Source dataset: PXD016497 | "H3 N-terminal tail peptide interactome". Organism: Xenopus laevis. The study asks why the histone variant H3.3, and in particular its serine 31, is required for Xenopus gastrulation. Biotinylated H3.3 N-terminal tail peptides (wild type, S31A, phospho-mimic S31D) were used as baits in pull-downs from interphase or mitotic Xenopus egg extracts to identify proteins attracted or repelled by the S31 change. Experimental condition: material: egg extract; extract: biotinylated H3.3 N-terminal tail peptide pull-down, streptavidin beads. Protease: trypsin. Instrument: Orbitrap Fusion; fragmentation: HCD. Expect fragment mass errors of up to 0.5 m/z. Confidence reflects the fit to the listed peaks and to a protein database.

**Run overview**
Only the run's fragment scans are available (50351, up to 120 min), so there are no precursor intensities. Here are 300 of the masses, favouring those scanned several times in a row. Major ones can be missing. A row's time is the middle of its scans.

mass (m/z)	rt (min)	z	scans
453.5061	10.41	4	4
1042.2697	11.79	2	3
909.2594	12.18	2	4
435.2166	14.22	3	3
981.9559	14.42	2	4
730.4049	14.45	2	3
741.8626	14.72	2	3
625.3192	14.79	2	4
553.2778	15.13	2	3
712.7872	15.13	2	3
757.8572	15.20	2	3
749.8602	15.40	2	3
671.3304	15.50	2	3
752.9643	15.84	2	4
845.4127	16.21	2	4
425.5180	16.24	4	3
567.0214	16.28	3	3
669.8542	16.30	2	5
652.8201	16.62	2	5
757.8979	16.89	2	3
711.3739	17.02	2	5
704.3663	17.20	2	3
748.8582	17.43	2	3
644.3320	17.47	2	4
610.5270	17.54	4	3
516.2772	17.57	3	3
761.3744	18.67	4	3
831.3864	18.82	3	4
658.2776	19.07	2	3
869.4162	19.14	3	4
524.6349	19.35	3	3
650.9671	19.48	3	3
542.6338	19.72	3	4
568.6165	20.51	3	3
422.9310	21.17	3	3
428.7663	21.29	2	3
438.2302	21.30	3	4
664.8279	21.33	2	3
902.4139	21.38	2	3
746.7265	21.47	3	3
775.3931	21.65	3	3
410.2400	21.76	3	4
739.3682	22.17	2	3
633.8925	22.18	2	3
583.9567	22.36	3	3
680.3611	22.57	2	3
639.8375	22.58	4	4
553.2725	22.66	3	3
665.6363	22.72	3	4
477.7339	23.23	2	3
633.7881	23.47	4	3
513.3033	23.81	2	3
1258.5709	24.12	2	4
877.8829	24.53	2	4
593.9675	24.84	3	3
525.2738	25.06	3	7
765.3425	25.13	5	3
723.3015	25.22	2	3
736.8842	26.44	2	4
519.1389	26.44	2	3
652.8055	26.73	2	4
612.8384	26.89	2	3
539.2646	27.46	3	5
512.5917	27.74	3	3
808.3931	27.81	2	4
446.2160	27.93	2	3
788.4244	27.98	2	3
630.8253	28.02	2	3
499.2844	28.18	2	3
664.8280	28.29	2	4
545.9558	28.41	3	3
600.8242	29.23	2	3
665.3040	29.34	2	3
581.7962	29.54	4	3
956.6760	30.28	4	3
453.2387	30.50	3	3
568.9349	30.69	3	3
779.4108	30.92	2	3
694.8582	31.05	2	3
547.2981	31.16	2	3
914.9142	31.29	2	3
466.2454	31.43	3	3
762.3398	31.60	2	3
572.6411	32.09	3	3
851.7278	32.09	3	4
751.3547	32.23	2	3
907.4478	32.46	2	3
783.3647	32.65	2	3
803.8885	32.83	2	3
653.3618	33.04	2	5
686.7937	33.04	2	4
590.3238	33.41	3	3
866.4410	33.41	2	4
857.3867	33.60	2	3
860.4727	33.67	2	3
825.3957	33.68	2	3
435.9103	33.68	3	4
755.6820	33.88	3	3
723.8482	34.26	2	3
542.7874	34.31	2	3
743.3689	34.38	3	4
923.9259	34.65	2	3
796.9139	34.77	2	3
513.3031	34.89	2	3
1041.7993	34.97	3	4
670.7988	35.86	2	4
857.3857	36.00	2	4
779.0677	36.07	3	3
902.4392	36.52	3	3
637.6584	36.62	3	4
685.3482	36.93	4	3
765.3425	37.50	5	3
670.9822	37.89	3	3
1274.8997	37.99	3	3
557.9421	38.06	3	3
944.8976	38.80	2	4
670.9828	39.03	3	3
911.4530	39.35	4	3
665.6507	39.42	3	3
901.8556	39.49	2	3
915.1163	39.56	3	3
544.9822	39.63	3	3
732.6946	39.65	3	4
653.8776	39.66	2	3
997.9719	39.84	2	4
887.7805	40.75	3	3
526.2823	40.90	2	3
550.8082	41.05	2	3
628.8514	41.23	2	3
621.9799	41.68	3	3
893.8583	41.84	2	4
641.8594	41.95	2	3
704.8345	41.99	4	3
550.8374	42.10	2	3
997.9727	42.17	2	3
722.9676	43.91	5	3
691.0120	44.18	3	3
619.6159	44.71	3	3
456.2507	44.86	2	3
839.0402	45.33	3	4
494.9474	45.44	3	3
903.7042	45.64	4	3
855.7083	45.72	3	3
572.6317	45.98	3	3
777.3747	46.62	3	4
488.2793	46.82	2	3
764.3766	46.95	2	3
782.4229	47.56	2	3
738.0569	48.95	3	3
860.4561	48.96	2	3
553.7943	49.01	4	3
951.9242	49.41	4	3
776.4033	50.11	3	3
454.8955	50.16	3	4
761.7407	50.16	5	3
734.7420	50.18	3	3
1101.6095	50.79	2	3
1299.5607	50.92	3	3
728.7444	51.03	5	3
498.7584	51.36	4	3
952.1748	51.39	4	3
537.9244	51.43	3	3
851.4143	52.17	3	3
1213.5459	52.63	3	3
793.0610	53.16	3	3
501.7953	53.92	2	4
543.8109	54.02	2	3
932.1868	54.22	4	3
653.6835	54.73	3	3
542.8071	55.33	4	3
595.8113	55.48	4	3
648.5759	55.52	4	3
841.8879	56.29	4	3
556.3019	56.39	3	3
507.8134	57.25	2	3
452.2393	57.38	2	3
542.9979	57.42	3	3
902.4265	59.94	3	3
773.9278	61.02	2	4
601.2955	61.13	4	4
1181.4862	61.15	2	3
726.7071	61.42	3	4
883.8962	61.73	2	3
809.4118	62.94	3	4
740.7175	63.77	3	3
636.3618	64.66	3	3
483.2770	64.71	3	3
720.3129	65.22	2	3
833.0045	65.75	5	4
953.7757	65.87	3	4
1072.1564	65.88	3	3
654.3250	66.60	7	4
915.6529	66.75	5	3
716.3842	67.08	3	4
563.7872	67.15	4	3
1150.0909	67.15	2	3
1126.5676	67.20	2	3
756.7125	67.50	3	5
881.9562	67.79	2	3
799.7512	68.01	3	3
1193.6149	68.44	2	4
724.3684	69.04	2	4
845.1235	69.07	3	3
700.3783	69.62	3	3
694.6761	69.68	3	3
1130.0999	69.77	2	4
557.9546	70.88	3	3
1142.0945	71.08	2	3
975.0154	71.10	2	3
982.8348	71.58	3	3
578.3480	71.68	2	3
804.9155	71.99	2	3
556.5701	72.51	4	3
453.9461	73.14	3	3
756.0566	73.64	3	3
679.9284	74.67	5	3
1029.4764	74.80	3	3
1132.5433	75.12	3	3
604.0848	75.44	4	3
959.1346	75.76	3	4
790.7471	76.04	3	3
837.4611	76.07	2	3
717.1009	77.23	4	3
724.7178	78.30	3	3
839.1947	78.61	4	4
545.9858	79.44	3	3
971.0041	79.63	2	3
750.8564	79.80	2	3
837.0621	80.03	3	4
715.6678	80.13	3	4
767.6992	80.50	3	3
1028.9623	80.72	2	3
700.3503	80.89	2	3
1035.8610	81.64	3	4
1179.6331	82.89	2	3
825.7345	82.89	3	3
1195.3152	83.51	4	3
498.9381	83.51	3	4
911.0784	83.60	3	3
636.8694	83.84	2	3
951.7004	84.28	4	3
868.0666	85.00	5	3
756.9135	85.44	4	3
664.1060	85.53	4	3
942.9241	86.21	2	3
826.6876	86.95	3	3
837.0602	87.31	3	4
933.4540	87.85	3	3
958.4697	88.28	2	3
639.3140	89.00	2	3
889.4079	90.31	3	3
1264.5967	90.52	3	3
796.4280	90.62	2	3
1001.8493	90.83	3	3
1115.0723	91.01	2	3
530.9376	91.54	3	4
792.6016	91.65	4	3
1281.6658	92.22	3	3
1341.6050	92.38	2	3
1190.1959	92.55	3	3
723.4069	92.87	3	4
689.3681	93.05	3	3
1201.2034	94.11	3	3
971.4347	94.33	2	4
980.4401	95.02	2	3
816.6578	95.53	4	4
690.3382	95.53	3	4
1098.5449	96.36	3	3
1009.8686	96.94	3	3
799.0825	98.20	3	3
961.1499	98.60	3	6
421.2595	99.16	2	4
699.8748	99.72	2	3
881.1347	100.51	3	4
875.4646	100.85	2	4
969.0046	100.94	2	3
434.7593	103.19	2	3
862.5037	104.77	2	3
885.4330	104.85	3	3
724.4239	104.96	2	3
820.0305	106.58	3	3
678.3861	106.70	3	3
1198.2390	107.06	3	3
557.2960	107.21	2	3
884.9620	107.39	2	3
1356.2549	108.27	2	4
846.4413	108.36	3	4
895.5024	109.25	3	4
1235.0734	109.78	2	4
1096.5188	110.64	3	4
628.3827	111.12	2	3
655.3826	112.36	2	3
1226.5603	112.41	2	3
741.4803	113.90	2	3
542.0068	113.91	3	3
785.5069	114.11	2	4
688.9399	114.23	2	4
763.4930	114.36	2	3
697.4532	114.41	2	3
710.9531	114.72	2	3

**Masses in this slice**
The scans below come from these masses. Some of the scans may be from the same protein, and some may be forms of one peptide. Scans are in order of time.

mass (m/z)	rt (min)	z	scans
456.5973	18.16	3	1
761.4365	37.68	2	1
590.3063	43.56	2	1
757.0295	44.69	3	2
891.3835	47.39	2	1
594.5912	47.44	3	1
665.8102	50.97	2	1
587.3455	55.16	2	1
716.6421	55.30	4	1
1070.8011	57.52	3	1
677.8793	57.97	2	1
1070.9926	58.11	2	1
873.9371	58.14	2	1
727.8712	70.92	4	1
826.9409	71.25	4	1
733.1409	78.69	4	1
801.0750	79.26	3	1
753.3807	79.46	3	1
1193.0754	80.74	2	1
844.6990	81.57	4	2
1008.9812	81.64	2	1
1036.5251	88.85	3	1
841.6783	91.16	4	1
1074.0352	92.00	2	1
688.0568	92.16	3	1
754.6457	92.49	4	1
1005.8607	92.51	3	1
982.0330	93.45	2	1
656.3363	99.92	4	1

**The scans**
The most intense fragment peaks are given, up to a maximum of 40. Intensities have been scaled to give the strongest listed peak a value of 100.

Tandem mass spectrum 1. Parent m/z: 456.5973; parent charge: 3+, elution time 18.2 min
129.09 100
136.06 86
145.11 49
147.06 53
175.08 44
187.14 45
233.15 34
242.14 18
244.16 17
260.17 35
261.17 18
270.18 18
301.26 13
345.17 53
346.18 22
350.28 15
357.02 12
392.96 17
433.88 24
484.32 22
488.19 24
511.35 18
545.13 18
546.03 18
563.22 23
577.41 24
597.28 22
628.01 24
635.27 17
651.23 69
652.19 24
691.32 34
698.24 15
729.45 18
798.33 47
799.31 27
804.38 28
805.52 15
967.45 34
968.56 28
Matched peaks: 147.06 y1+; 260.17 y2+; 563.22 y5+; 691.32 y6+; 804.38 y7+; 967.45 y8+; 484.32 y8++; 577.41 y10++; 628.01 y11++; 511.35 b9++; 129.09 y1-H2O+; 242.14 y2-H2O+; 545.13 y5-H2O+; 187.14 a2+; 136.06 imm(Y); 805.52 y7+ isotope
Best hit: ITSVYLKESSLK (almost certain, 99%)

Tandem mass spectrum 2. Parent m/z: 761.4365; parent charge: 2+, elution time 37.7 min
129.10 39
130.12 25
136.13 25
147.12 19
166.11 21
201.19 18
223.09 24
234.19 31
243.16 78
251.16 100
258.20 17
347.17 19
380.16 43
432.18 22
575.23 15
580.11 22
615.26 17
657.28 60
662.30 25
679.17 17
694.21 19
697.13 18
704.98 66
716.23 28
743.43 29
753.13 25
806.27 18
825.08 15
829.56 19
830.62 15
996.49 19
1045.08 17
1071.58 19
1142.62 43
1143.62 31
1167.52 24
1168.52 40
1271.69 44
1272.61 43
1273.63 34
Matched peaks: 147.12 y1+; 347.17 y3+; 829.56 y7+; 1071.58 y9+; 1142.62 y10+; 1271.69 y11+; 704.98 y12++; 251.16 b2+; 380.16 b3+; 580.11 b5+; 806.27 b7+; 129.10 y1-H2O+; 258.20 y2-H2O+; 223.09 a2+; 1143.62 y10+ isotope; 1272.61 y11+ isotope
Best hit: LHEAEILKQLAEK (almost certain, 99%)

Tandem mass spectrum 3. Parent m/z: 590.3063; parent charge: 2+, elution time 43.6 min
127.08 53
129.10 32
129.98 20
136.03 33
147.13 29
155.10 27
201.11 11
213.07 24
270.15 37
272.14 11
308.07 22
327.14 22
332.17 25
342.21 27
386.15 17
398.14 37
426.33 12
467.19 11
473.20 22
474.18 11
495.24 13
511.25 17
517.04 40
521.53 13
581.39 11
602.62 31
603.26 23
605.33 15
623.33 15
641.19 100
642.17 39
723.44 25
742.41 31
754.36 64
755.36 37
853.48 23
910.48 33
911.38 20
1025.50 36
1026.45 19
Matched peaks: 147.13 y1+; 473.20 y3+; 641.19 y5+; 754.36 y6+; 853.48 y7+; 910.48 y8+; 1025.50 y9+; 155.10 b2+; 270.15 b3+; 327.14 b4+; 426.33 b5+; 129.10 y1-H2O+; 623.33 y5-H2O+; 127.08 a2+; 511.25 a6+; 581.39 p-H2O++; 136.03 imm(Y); 642.17 y5+ isotope; 755.36 y6+ isotope; 911.38 y8+ isotope; 1026.45 y9+ isotope
Best hit: GPDGVLPAYYK (almost certain, 99%)

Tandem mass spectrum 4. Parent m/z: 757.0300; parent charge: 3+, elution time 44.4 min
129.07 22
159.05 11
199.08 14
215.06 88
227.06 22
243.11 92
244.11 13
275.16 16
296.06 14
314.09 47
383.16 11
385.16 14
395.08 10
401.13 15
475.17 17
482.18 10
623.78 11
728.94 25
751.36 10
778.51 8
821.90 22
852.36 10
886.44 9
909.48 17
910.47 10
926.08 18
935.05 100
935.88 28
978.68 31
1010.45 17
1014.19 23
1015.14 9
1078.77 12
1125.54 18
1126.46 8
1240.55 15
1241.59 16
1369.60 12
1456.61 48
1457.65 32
Matched peaks: 275.16 y2+; 475.17 y4+; 751.36 y6+; 852.36 y7+; 909.48 y8+; 1010.45 y9+; 1125.54 y10+; 1240.55 y11+; 1369.60 y12+; 1456.61 y13+; 728.94 y13++; 778.51 y14++; 821.90 y15++; 886.44 y16++; 935.05 y17++; 623.78 y17+++; 978.68 y18++; 1014.19 y19++; 1078.77 y20++; 243.11 b2+; 314.09 b3+; 401.13 b4+; 129.07 y1-H2O+; 926.08 y17-H2O++; 296.06 b3-H2O+; 383.16 b4-H2O+; 215.06 a2+; 910.47 y8+ isotope; 1457.65 y13+ isotope
Best hit: LEASPESVSEDDTGTFESLKK (almost certain, 99%)

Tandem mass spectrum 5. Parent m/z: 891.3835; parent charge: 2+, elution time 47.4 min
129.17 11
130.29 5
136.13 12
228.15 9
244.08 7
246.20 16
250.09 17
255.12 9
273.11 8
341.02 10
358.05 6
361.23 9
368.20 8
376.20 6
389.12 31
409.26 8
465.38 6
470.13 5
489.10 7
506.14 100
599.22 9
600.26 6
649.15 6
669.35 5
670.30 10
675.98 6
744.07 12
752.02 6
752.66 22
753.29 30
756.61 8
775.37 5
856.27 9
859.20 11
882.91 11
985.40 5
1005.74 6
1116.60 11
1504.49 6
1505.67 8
Matched peaks: 470.13 y4+; 599.22 y5+; 670.30 y6+; 856.27 y7+; 985.40 y8+; 1116.60 y9+; 675.98 y11++; 1504.49 y13+; 753.29 y13++; 744.07 y13-H2O++; 358.05 b3-NH3+; 649.15 b6-NH3+; 250.09 a2+; 136.13 imm(Y)
Best hit: NYPGAYMEWAEKEGH (almost certain, 99%)

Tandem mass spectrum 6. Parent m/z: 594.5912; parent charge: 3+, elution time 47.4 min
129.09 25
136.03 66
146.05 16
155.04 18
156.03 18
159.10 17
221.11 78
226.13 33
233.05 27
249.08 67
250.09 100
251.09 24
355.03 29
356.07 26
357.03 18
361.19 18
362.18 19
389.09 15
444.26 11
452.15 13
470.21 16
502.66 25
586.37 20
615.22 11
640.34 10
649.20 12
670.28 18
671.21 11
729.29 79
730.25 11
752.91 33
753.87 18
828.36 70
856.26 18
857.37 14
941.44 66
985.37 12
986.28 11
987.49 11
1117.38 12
Same neutral mass as scan 5, at another charge and at about the same time. Recurring here: that scan's y4+, y6+, y7+, y8+ and y13++.
Matched peaks: 156.03 y1+; 470.21 y4+; 670.28 y6+; 856.26 y7+; 985.37 y8+; 640.34 y10++; 752.91 y13++; 452.15 y4-H2O+; 649.20 b6-NH3+; 250.09 a2+; 136.03 imm(Y); 159.10 imm(W)
Best hit: NYPGAYMEWAEKEGH (almost certain, 99%)

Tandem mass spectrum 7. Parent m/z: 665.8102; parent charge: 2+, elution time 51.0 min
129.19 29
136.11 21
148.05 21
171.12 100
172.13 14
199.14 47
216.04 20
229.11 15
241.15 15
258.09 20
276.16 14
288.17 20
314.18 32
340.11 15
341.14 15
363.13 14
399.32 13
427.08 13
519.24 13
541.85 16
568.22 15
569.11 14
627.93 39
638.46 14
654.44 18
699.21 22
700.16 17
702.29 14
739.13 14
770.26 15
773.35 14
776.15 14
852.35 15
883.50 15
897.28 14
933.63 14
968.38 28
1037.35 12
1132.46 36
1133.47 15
Matched peaks: 148.05 y1+; 276.16 y2+; 363.13 y3+; 702.29 y6+; 773.35 y7+; 1132.46 y10+; 199.14 b2+; 314.18 b3+; 897.28 b8+; 968.38 b9+; 258.09 y2-H2O+; 171.12 a2+; 399.32 a4+; 1133.47 y10+ isotope
Best hit: VVDLMAHMASQE (almost certain, 99%)

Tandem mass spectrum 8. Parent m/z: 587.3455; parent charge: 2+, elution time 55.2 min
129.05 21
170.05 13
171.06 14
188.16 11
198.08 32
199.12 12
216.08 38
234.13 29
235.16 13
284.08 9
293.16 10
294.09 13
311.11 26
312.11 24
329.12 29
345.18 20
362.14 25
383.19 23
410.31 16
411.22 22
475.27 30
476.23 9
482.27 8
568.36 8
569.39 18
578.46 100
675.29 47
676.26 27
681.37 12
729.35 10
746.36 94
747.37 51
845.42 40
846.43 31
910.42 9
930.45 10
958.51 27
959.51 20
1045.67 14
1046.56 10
Matched peaks: 234.13 y2+; 362.14 y3+; 475.27 y4+; 675.29 y6+; 746.36 y7+; 845.42 y8+; 958.51 y9+; 1045.67 y10+; 216.08 b2+; 329.12 b3+; 129.05 y1-H2O+; 345.18 y3-NH3+; 729.35 y7-NH3+; 198.08 b2-H2O+; 311.11 b3-H2O+; 410.31 b4-H2O+; 411.22 b4-NH3+; 482.27 b5-NH3+; 681.37 b7-H2O+; 188.16 a2+; 578.46 p-H2O++; 476.23 y4+ isotope; 676.26 y6+ isotope; 747.37 y7+ isotope; 959.51 y9+ isotope; 1046.56 y10+ isotope
Best hit: QSLVASLIQSK (almost certain, 99%)

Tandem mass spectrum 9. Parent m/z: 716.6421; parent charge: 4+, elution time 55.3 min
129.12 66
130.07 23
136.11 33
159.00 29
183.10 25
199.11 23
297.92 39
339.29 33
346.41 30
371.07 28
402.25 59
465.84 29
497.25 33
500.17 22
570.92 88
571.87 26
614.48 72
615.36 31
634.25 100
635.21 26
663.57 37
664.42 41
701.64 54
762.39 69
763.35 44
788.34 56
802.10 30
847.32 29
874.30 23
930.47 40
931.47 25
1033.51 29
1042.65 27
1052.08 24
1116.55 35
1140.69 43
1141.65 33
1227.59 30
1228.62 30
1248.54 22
Matched peaks: 402.25 y4+; 1140.69 y11+; 570.92 y11++; 1227.59 y12+; 614.48 y12++; 802.10 y15++; 701.64 y20+++; 159.00 b2+; 497.25 b5+; 297.92 b6++; 346.41 b7++; 762.39 b8+; 129.12 y1-H2O+; 1042.65 y20-H2O++; 465.84 b10++ or y9++; 930.47 y9+ or b10+; 136.11 imm(Y); 763.35 b8+ isotope; 1141.65 y11+ isotope
Best hit: ASKPLPPAPASDEYLVSPITGEKIPASK (highly likely, 90%)

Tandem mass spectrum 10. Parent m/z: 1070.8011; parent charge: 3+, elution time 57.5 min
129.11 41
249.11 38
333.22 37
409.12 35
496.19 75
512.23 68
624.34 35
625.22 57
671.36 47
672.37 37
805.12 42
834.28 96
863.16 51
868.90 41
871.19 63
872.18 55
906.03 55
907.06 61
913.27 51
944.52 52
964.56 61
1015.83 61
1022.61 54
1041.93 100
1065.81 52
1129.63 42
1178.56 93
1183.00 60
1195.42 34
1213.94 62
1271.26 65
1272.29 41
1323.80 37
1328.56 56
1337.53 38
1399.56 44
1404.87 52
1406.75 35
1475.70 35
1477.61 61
Matched peaks: 409.12 y3+; 496.19 y4+; 624.34 y6+; 1399.56 y13+; 868.90 y16++; 1404.87 y24++; 671.36 b6+; 871.19 b14++; 1129.63 b19++; 834.28 b21+++; 863.16 b22+++; 129.11 y1-H2O+
Best hit: MTVAHMWFDNQIHEADTTENQSGASFDK (highly likely, 90%)

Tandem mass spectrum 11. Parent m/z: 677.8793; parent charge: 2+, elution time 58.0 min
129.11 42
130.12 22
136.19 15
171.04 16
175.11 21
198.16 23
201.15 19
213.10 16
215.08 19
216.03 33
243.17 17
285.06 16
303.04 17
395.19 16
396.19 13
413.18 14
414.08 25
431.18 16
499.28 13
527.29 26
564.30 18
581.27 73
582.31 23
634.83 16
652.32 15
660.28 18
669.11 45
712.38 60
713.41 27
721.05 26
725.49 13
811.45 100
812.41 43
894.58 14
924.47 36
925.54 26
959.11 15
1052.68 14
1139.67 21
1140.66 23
Matched peaks: 175.11 y1+; 581.27 y5+; 712.38 y6+; 811.45 y7+; 924.47 y8+; 1052.68 y9+; 1139.67 y10+; 216.03 b2+; 303.04 b3+; 431.18 b4+; 564.30 y5-NH3+; 198.16 b2-H2O+; 285.06 b3-H2O+; 413.18 b4-H2O+; 414.08 b4-NH3+; 527.29 b5-NH3+ or y9++; 669.11 p-H2O++; 582.31 y5+ isotope; 713.41 y6+ isotope; 812.41 y7+ isotope; 925.54 y8+ isotope
Best hit: QSSQIVMPPLVR (almost certain, 99%)

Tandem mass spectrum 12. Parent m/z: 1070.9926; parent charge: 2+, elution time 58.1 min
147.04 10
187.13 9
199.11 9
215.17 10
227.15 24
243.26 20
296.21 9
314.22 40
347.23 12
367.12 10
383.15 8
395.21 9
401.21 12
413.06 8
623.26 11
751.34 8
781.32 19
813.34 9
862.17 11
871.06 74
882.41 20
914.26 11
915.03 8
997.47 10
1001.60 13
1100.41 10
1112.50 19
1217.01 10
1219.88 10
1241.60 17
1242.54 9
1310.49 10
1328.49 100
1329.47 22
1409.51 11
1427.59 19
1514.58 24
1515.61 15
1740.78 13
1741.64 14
Compared with scan 4, the neutral mass is about 128.10 Da lighter. The peaks in common include that scan's b3+ and b4+. Moved by the same mass: that scan's y2+ to 147.04 (y1+ here), y4+ to 347.23 (y3+ here), y6+ to 623.26 (y5+ here), y8+ to 781.32 (y7+ here), y10+ to 997.47 (y9+ here).
Matched peaks: 147.04 y1+; 347.23 y3+; 623.26 y5+; 781.32 y7+; 997.47 y9+; 1112.50 y10+; 1241.60 y11+; 1328.49 y12+; 1427.59 y13+; 1514.58 y14+; 1740.78 y16+; 871.06 y16++; 914.26 y17++; 314.22 b3+; 401.21 b4+; 813.34 b8+; 1310.49 y12-H2O+; 296.21 b3-H2O+; 383.15 b4-H2O+; 215.17 a2+; 243.26 b2+ or y2-NH3+; 882.41 y8+ or b9-H2O+; 1242.54 y11+ isotope; 1329.47 y12+ isotope; 1515.61 y14+ isotope; 1741.64 y16+ isotope
Best hit: LEASPESVSEDDTGTFESLK (almost certain, 99%)

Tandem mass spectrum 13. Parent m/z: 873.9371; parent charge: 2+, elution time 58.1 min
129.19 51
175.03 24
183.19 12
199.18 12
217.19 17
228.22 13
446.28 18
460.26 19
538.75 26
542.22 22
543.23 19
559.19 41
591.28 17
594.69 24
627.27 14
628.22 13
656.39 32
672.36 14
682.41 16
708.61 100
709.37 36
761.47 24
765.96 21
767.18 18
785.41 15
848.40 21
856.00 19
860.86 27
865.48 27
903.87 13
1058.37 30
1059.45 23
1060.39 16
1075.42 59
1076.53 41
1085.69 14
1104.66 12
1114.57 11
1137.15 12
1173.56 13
Matched peaks: 175.03 y1+; 591.28 y4+; 1075.42 y8+; 594.69 y9++; 708.61 y11++; 765.96 y12++; 217.19 b2+; 446.28 b4+; 559.19 b5+; 672.36 b6+; 1058.37 y8-NH3+; 199.18 b2-H2O+; 542.22 b5-NH3+; 1059.45 y8-NH3+ isotope; 1076.53 y8+ isotope
Best hit: SEDNLIPEEEFLRR (almost certain, 99%)

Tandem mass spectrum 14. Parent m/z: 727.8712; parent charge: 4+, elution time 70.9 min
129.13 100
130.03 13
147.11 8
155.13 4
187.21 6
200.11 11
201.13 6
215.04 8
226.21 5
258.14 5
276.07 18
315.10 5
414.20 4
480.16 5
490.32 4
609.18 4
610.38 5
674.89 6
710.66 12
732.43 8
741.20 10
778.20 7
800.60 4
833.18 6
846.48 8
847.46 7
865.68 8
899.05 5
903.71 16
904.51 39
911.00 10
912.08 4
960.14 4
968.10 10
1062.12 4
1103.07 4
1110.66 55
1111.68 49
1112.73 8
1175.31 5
Matched peaks: 147.11 y1+; 276.07 y2+; 480.16 y4+; 609.18 y5+; 610.38 y10++; 674.89 y11++; 732.43 y12++; 846.48 y14++; 911.00 y15++; 968.10 y16++; 1062.12 y18++; 1110.66 y19++; 865.68 y22+++; 200.11 b2+; 315.10 b3+; 414.20 b4+; 129.13 y1-H2O+; 258.14 y2-H2O+
Best hit: AKDVFKPSTNEDLDELLRVEEGFEK (almost certain, 99%)

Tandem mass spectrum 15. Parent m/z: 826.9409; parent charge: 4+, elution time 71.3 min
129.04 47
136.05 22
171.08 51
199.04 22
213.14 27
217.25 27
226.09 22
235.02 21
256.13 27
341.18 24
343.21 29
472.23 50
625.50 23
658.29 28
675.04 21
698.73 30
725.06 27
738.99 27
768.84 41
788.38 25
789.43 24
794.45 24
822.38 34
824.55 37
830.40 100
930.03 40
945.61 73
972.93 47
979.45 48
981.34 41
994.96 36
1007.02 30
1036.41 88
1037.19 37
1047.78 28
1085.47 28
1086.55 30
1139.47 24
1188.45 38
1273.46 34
Matched peaks: 830.40 y8+; 1188.45 y11+; 1047.78 y19++; 698.73 y19+++; 1036.41 y28+++; 199.04 b2+; 256.13 b3+; 675.04 b12++; 824.55 b15++; 994.96 b18++; 171.08 a2+; 341.18 a4+; 945.61 b17++ or y9+; 979.45 y18++ or y26+++; 822.38 p-H2O++++
Best hit: VVGIEHINHLVHDAIQNVKQDDPTLLSSGR (highly likely, 90%)

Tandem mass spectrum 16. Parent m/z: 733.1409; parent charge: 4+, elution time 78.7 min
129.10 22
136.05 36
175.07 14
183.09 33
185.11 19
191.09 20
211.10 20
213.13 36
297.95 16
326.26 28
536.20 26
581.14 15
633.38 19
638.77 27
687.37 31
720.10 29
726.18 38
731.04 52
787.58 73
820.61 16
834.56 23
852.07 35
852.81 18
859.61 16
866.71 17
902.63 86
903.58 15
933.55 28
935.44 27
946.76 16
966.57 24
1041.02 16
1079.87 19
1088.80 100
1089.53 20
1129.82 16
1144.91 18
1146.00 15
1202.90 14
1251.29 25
Matched peaks: 175.07 y1+; 687.37 y11++; 731.04 y12++; 787.58 y13++; 852.07 y14++; 902.63 y15++; 966.57 y16++; 1088.80 y18++; 726.18 y18+++; 1144.91 y19++; 1202.90 y20++; 1251.29 y21++; 834.56 y21+++; 191.09 a2+
Best hit: AFPLPDIPFQTELSSQQVTLKERER (highly likely, 90%)

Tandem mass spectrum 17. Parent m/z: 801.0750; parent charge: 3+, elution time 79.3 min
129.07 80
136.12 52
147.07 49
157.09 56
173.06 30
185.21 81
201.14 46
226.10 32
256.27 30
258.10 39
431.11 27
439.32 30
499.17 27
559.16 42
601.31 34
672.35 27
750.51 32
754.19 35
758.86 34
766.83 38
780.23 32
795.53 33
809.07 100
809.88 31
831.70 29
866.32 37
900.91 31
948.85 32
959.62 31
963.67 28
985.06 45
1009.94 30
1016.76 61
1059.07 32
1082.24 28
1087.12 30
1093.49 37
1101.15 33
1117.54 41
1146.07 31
Matched peaks: 147.07 y1+; 1117.54 y9+; 780.23 y13++; 809.07 y14++; 900.91 y16++; 185.21 b2+; 256.27 b3+; 601.31 b6+; 129.07 y1-H2O+; 157.09 a2+; 672.35 b7+ or y11++
Best hit: IAAETDAIGTDIIEELGEQREK (highly likely, 90%)

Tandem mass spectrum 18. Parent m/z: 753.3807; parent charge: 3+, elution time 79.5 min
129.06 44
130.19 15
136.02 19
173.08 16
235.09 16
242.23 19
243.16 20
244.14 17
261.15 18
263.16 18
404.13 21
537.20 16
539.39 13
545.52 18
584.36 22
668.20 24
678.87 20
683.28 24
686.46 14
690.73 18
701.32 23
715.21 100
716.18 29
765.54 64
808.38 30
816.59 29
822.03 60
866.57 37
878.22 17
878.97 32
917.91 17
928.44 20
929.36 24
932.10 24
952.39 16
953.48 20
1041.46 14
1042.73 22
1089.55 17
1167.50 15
Matched peaks: none made
Best hit: unknown

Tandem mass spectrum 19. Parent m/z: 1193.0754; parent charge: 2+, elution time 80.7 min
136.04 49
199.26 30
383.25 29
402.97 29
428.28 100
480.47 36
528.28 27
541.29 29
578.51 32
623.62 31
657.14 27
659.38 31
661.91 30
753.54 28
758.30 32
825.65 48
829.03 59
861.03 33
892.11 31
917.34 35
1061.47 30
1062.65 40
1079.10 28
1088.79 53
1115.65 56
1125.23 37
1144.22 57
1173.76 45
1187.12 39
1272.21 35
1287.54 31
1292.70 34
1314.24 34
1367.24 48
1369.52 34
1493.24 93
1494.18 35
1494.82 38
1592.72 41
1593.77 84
Matched peaks: 428.28 y4+; 1292.70 y13+; 1592.72 y16+
Best hit: YDNSLTVVSNASCTTNCLAPLAK (highly likely, 90%)

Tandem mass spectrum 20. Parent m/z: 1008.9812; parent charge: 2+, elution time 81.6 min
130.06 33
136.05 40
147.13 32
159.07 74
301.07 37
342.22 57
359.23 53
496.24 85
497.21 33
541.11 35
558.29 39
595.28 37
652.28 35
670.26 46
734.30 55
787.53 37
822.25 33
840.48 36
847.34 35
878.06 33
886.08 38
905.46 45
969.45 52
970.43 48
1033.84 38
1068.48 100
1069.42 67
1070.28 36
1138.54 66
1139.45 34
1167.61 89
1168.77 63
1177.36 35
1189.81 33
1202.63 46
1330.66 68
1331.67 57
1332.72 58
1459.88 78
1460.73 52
Matched peaks: 147.13 y1+; 496.24 y4+; 595.28 y5+; 652.28 y6+; 840.48 y8+; 969.45 y9+; 1068.48 y10+; 1167.61 y11+; 1330.66 y12+; 1459.88 y13+; 359.23 b3+; 558.29 b6+; 1177.36 b11+; 136.05 imm(Y); 497.21 y4+ isotope; 1069.42 y10+ isotope; 1168.77 y11+ isotope; 1331.67 y12+ isotope; 1460.73 y13+ isotope
Best hit: WGDAGAEYVVESTGVFTTK (almost certain, 99%)

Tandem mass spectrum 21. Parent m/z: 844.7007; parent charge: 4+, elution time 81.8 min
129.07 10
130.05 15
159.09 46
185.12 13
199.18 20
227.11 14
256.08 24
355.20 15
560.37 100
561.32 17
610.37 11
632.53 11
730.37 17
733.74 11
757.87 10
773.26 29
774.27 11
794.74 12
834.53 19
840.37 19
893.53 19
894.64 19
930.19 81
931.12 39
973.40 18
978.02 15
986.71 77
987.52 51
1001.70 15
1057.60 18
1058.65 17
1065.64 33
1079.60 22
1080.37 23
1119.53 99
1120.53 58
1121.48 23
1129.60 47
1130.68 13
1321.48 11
Matched peaks: 730.37 y6+; 893.53 y7+; 1119.53 y9+; 560.37 y9++; 185.12 b2+; 256.08 b3+; 355.20 b4+; 1321.48 b13+; 930.19 b18++; 986.71 b19++; 1079.60 b20++; 1129.60 b21++; 129.07 y1-H2O+; 130.05 y1-NH3+; 978.02 b19-NH3++ or b19-H2O++; 840.37 p-H2O++++; 159.09 imm(W)
Best hit: [+42.0106]-AAAVVTSRPIQNAHTALDLWVPEYQEIRGK (highly likely, 90%)

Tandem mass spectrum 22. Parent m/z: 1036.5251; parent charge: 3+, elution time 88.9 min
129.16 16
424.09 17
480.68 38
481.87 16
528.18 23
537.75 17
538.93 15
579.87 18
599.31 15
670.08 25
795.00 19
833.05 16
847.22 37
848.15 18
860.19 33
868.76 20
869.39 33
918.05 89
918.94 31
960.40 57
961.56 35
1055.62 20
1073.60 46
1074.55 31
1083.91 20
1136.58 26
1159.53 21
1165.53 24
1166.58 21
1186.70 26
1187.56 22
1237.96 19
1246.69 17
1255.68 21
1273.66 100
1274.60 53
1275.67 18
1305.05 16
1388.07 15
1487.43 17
Matched peaks: 1165.53 y10+; 869.39 y16++; 918.05 y17++; 1305.05 y24++; 847.22 b8+; 424.09 b8++; 960.40 b9+; 480.68 b9++; 1073.60 b10+; 537.75 b10++; 1186.70 b11+; 1273.66 b12+; 1388.07 y26-H2O++; 1055.62 b10-H2O+; 129.16 a1+ or y1-H2O+; 579.87 y17-H3PO4+++ or y16+++; 1255.68 b12-H2O+ or y24-H3PO4++; 848.15 b8+ isotope; 1166.58 y10+ isotope; 1187.56 b11+ isotope; 1274.60 b12+ isotope
Best hit: RASGQAFELILSPPSMDAAPDLSITS[+79.9663]PKK (more likely than not, 70%); alternatively RASGQAFELILSPPSMDAAPDLSIT[+79.9663]SPKK (less likely, 10%); alternatively RASGQAFELILSPPSMDAAPDLS[+79.9663]ITSPKK (less likely, 5%)
The peaks do not settle the modification site.

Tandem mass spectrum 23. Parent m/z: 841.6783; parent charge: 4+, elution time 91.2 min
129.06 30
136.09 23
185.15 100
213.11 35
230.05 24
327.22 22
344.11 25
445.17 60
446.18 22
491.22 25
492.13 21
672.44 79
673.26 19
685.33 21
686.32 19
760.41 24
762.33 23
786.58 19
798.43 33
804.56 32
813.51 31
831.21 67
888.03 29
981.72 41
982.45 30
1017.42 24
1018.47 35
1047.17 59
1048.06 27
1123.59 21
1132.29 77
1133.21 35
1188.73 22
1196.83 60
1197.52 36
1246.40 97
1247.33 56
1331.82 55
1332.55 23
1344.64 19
Matched peaks: 445.17 y5+; 1188.73 y12+; 762.33 y15++; 981.72 y19++; 1047.17 y20++; 1132.29 y22++; 1196.83 y23++; 798.43 y23+++; 1246.40 y24++; 888.03 y26+++; 213.11 b2+; 327.22 b3+; 129.06 y1-H2O+; 685.33 b6-H2O+; 185.15 a2+; 760.41 y8+ or b7+; 831.21 y16++ or y24+++; 1344.64 b25-NH3++ or b25-H2O++; 136.09 imm(Y); 446.18 y5+ isotope
Best hit: VINDNFGIVEGLMTTVHAYTATQKTVDGPSGK (highly likely, 90%)

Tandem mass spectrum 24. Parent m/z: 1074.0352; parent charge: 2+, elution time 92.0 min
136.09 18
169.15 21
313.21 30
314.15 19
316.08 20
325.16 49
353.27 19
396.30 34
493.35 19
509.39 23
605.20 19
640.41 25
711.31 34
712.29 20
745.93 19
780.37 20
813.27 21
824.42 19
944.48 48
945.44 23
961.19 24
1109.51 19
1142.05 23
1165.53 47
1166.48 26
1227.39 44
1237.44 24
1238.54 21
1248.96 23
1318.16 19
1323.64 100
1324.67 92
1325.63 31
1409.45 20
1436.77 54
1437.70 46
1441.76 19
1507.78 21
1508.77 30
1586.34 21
Matched peaks: 605.20 y5+; 1165.53 y10+; 1323.64 y12+; 1436.77 y13+; 1507.78 y14+; 316.08 b3+; 640.41 b6+; 711.31 b7+; 824.42 b8+; 944.48 y8-NH3+; 712.29 b7+ isotope; 945.44 y8-NH3+ isotope; 1166.48 y10+ isotope; 1324.67 y12+ isotope; 1437.70 y13+ isotope
Best hit: AEDPVQAISAGFQEVTISER (highly likely, 90%)

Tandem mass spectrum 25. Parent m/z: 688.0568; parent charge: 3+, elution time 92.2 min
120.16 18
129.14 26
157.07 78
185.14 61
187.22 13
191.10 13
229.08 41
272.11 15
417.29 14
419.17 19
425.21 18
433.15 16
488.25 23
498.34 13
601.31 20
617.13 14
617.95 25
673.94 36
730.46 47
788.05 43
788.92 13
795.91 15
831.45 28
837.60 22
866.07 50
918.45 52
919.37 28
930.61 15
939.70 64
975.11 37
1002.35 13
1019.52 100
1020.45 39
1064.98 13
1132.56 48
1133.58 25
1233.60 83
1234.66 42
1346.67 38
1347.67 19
Matched peaks: 417.29 y3+; 601.31 y5+; 831.45 y7+; 918.45 y8+; 1019.52 y9+; 1132.56 y10+; 1233.60 y11+; 617.13 y11++; 1346.67 y12+; 673.94 y12++; 837.60 y15++; 866.07 y16++; 939.70 y17++; 975.11 y18++; 185.14 b2+; 129.14 y1-H2O+; 157.07 a2+; 488.25 y4+ or b5+; 730.46 y6+ or y13++; 788.05 y14++ or b15++; 930.61 b9+ or y17-H2O++; 120.16 imm(F); 919.37 y8+ isotope; 1020.45 y9+ isotope; 1133.58 y10+ isotope; 1234.66 y11+ isotope; 1347.67 y12+ isotope
Best hit: IAFGVDLLTLTSTEIANRK (almost certain, 99%)

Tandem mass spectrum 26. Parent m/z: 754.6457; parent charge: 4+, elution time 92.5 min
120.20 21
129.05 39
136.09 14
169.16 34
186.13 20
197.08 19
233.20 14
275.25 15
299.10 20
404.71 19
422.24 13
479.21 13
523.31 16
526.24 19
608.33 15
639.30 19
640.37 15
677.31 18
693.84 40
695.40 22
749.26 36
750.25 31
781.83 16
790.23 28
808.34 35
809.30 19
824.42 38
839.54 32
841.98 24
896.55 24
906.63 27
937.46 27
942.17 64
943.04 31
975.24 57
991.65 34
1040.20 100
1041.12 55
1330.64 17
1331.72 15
Matched peaks: 275.25 y2+; 422.24 y3+; 523.31 y4+; 749.26 y6+; 841.98 y14++; 942.17 y16++; 991.65 y17++; 1040.20 y18++; 693.84 y18+++; 186.13 b2+; 299.10 b3+; 824.42 b8+; 937.46 b9+; 129.05 y1-H2O+; 906.63 y15++ or y24+++; 120.20 imm(F)
Best hit: GKIPNSINIPVAEFEAALRMDPETFQK (highly likely, 90%)

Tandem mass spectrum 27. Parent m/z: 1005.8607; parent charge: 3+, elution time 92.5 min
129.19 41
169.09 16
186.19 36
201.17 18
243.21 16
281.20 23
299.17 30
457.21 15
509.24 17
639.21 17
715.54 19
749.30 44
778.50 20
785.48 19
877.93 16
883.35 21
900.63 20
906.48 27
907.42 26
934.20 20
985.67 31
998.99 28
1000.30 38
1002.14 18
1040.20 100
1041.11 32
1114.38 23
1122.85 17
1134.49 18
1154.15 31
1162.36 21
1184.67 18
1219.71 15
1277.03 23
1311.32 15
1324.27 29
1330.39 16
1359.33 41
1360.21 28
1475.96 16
Same neutral mass as scan 26, at another charge and at about the same time. Shared peaks include scan 26's b2+, b3+, y6+ and y18++.
Matched peaks: 749.30 y6+; 906.48 y15++; 1040.20 y18++; 1359.33 y24++; 186.19 b2+; 299.17 b3+; 129.19 y1-H2O+; 169.09 b2-NH3+; 281.20 b3-H2O+; 1002.14 b19-H2O++; 1134.49 y9-NH3+ or b21++
Best hit: GKIPNSINIPVAEFEAALRMDPETFQK (about even, 60%)

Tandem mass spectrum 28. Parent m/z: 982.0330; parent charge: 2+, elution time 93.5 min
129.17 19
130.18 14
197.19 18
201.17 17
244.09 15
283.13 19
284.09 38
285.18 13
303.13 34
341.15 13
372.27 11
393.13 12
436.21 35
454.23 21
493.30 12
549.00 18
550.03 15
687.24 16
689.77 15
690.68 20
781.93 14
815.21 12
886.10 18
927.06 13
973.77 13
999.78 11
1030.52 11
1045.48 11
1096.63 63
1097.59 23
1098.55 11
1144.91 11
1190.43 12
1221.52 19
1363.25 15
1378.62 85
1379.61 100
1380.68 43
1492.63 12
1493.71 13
Matched peaks: 687.24 y5+; 815.21 y6+; 1096.63 y9+; 549.00 y9++; 1378.62 y12+; 689.77 y12++; 284.09 b3+; 454.23 b5-H2O+; 973.77 p-NH3++; 1097.59 y9+ isotope
Best hit: GLLSTLPANPLAQTYEFK (highly likely, 90%)

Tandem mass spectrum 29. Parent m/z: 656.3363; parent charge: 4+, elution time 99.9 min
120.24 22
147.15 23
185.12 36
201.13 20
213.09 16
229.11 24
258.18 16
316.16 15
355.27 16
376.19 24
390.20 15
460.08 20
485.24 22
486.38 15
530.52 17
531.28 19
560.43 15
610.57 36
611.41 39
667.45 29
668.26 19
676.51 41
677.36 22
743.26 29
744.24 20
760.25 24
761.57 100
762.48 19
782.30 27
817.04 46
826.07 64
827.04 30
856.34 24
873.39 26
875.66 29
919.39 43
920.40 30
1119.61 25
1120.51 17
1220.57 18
Against scan 23, the neutral mass is about 741.37 Da lighter. Shared peaks include scan 23's b2+. Moved by the same mass, divided by the ion's charge: that scan's y20++ to 676.51 (y12++ here), y22++ to 761.57 (y14++ here), y23++ to 826.07 (y15++ here), y24++ to 875.66 (y16++ here).
Matched peaks: 147.15 y1+; 376.19 y3+; 782.30 y7+; 919.39 y8+; 1119.61 y10+; 560.43 y10++; 1220.57 y11+; 676.51 y12++; 761.57 y14++; 826.07 y15++; 875.66 y16++; 213.09 b2+; 760.25 b7+; 873.39 b8+; 258.18 y2-NH3+; 531.28 y5-NH3+; 667.45 y12-H2O++; 817.04 y15-H2O++; 856.34 b8-NH3+; 185.12 a2+; 743.26 b7-NH3+ or b14-H2O++; 120.24 imm(F); 920.40 y8+ isotope; 1120.51 y10+ isotope
Best hit: VINDNFGIVEGLMTTVHAYTATQK (almost certain, 99%)

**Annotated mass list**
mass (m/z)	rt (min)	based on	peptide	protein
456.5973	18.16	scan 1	ITSVYLKESSLK	hlcs.L
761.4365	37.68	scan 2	LHEAEILKQLAEK	stmn1-a
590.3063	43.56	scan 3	GPDGVLPAYYK	hlcs.L
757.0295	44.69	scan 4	LEASPESVSEDDTGTFESLKK	hlcs.L
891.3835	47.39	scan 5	NYPGAYMEWAEKEGH	Rhodanese domain-containing protein (A0A974C534)
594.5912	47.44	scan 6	NYPGAYMEWAEKEGH	Rhodanese domain-containing protein (A0A974C534)
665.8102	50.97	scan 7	VVDLMAHMASQE	gapdh.L
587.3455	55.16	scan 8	QSLVASLIQSK	birc7-a
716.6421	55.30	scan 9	ASKPLPPAPASDEYLVSPITGEKIPASK	sf3a1.L
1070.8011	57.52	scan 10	MTVAHMWFDNQIHEADTTENQSGASFDK	atp1a1
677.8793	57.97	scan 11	QSSQIVMPPLVR	a variant or close relative of gatad2a.S
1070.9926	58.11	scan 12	LEASPESVSEDDTGTFESLK	hlcs.L
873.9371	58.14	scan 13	SEDNLIPEEEFLRR	sf3a1.L
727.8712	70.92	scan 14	AKDVFKPSTNEDLDELLRVEEGFEK	LOC443656 protein (Q6GNJ0)
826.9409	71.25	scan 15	VVGIEHINHLVHDAIQNVKQDDPTLLSSGR	Protein-L-isoaspartate O-methyltransferase (A0A1L8FB13)
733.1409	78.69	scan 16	AFPLPDIPFQTELSSQQVTLKERER	Cytochrome c oxidase subunit 4 (A0A974H0J7)
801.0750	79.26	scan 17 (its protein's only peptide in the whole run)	IAAETDAIGTDIIEELGEQREK	vti1b.S (rests on one peptide)
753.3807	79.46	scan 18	unknown	-
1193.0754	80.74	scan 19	YDNSLTVVSNASCTTNCLAPLAK	gapdh.L
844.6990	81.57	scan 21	[+42.0106]-AAAVVTSRPIQNAHTALDLWVPEYQEIRGK	LOC443656 protein (Q6GNJ0)
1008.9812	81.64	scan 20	WGDAGAEYVVESTGVFTTK	gapdh.L
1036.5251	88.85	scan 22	RASGQAFELILSPPSMDAAPDLSITS[+79.9663]PKK (uncertain)	stmn1-a, if the peptide is right
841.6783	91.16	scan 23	VINDNFGIVEGLMTTVHAYTATQKTVDGPSGK	gapdh.L
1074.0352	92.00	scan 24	AEDPVQAISAGFQEVTISER	Piwi-like protein 1 (A0A974DSV2)
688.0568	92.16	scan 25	IAFGVDLLTLTSTEIANRK	Egg envelope component ZPAX (B7ZQD3)
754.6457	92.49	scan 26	GKIPNSINIPVAEFEAALRMDPETFQK	Rhodanese domain-containing protein (A0A974C534)
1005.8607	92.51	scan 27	GKIPNSINIPVAEFEAALRMDPETFQK (uncertain)	Rhodanese domain-containing protein (A0A974C534), if the peptide is right
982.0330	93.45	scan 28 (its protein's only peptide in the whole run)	GLLSTLPANPLAQTYEFK	zc3h7b.L (rests on one peptide)
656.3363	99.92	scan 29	VINDNFGIVEGLMTTVHAYTATQK	gapdh.L

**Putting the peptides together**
- Scans 1, 3, 4 and 12: 4 peptides of Biotin--protein ligase (hlcs.L, A0A1L8HCG6). These scans cover residues 172-183, 463-483 and 783-793 of its 853 residues.
- Scans 5, 6 and 26: 2 peptides of Rhodanese domain-containing protein (XELAEV_18043037mg, A0A974C534). These scans cover residues 61-87 and 128-142 of its 142 residues. Scan 27 may belong here too.
- Scans 7, 19, 20, 23 and 29: 5 peptides of Glyceraldehyde-3-phosphate dehydrogenase (gapdh.L, Q8AY70). These scans cover residues 85-103, 138-192 and 322-333 of its 333 residues.
- Scans 9 and 13: 2 peptides of Splicing factor 3A subunit 1 (sf3a1.L, Q6GPA9). These scans cover residues 391-418 and 696-709 of its 802 residues.
- Scans 14 and 21: 2 peptides of LOC443656 protein (LOC443656, Q6GNJ0). These scans cover residues 6-35 and 297-321 of its 390 residues.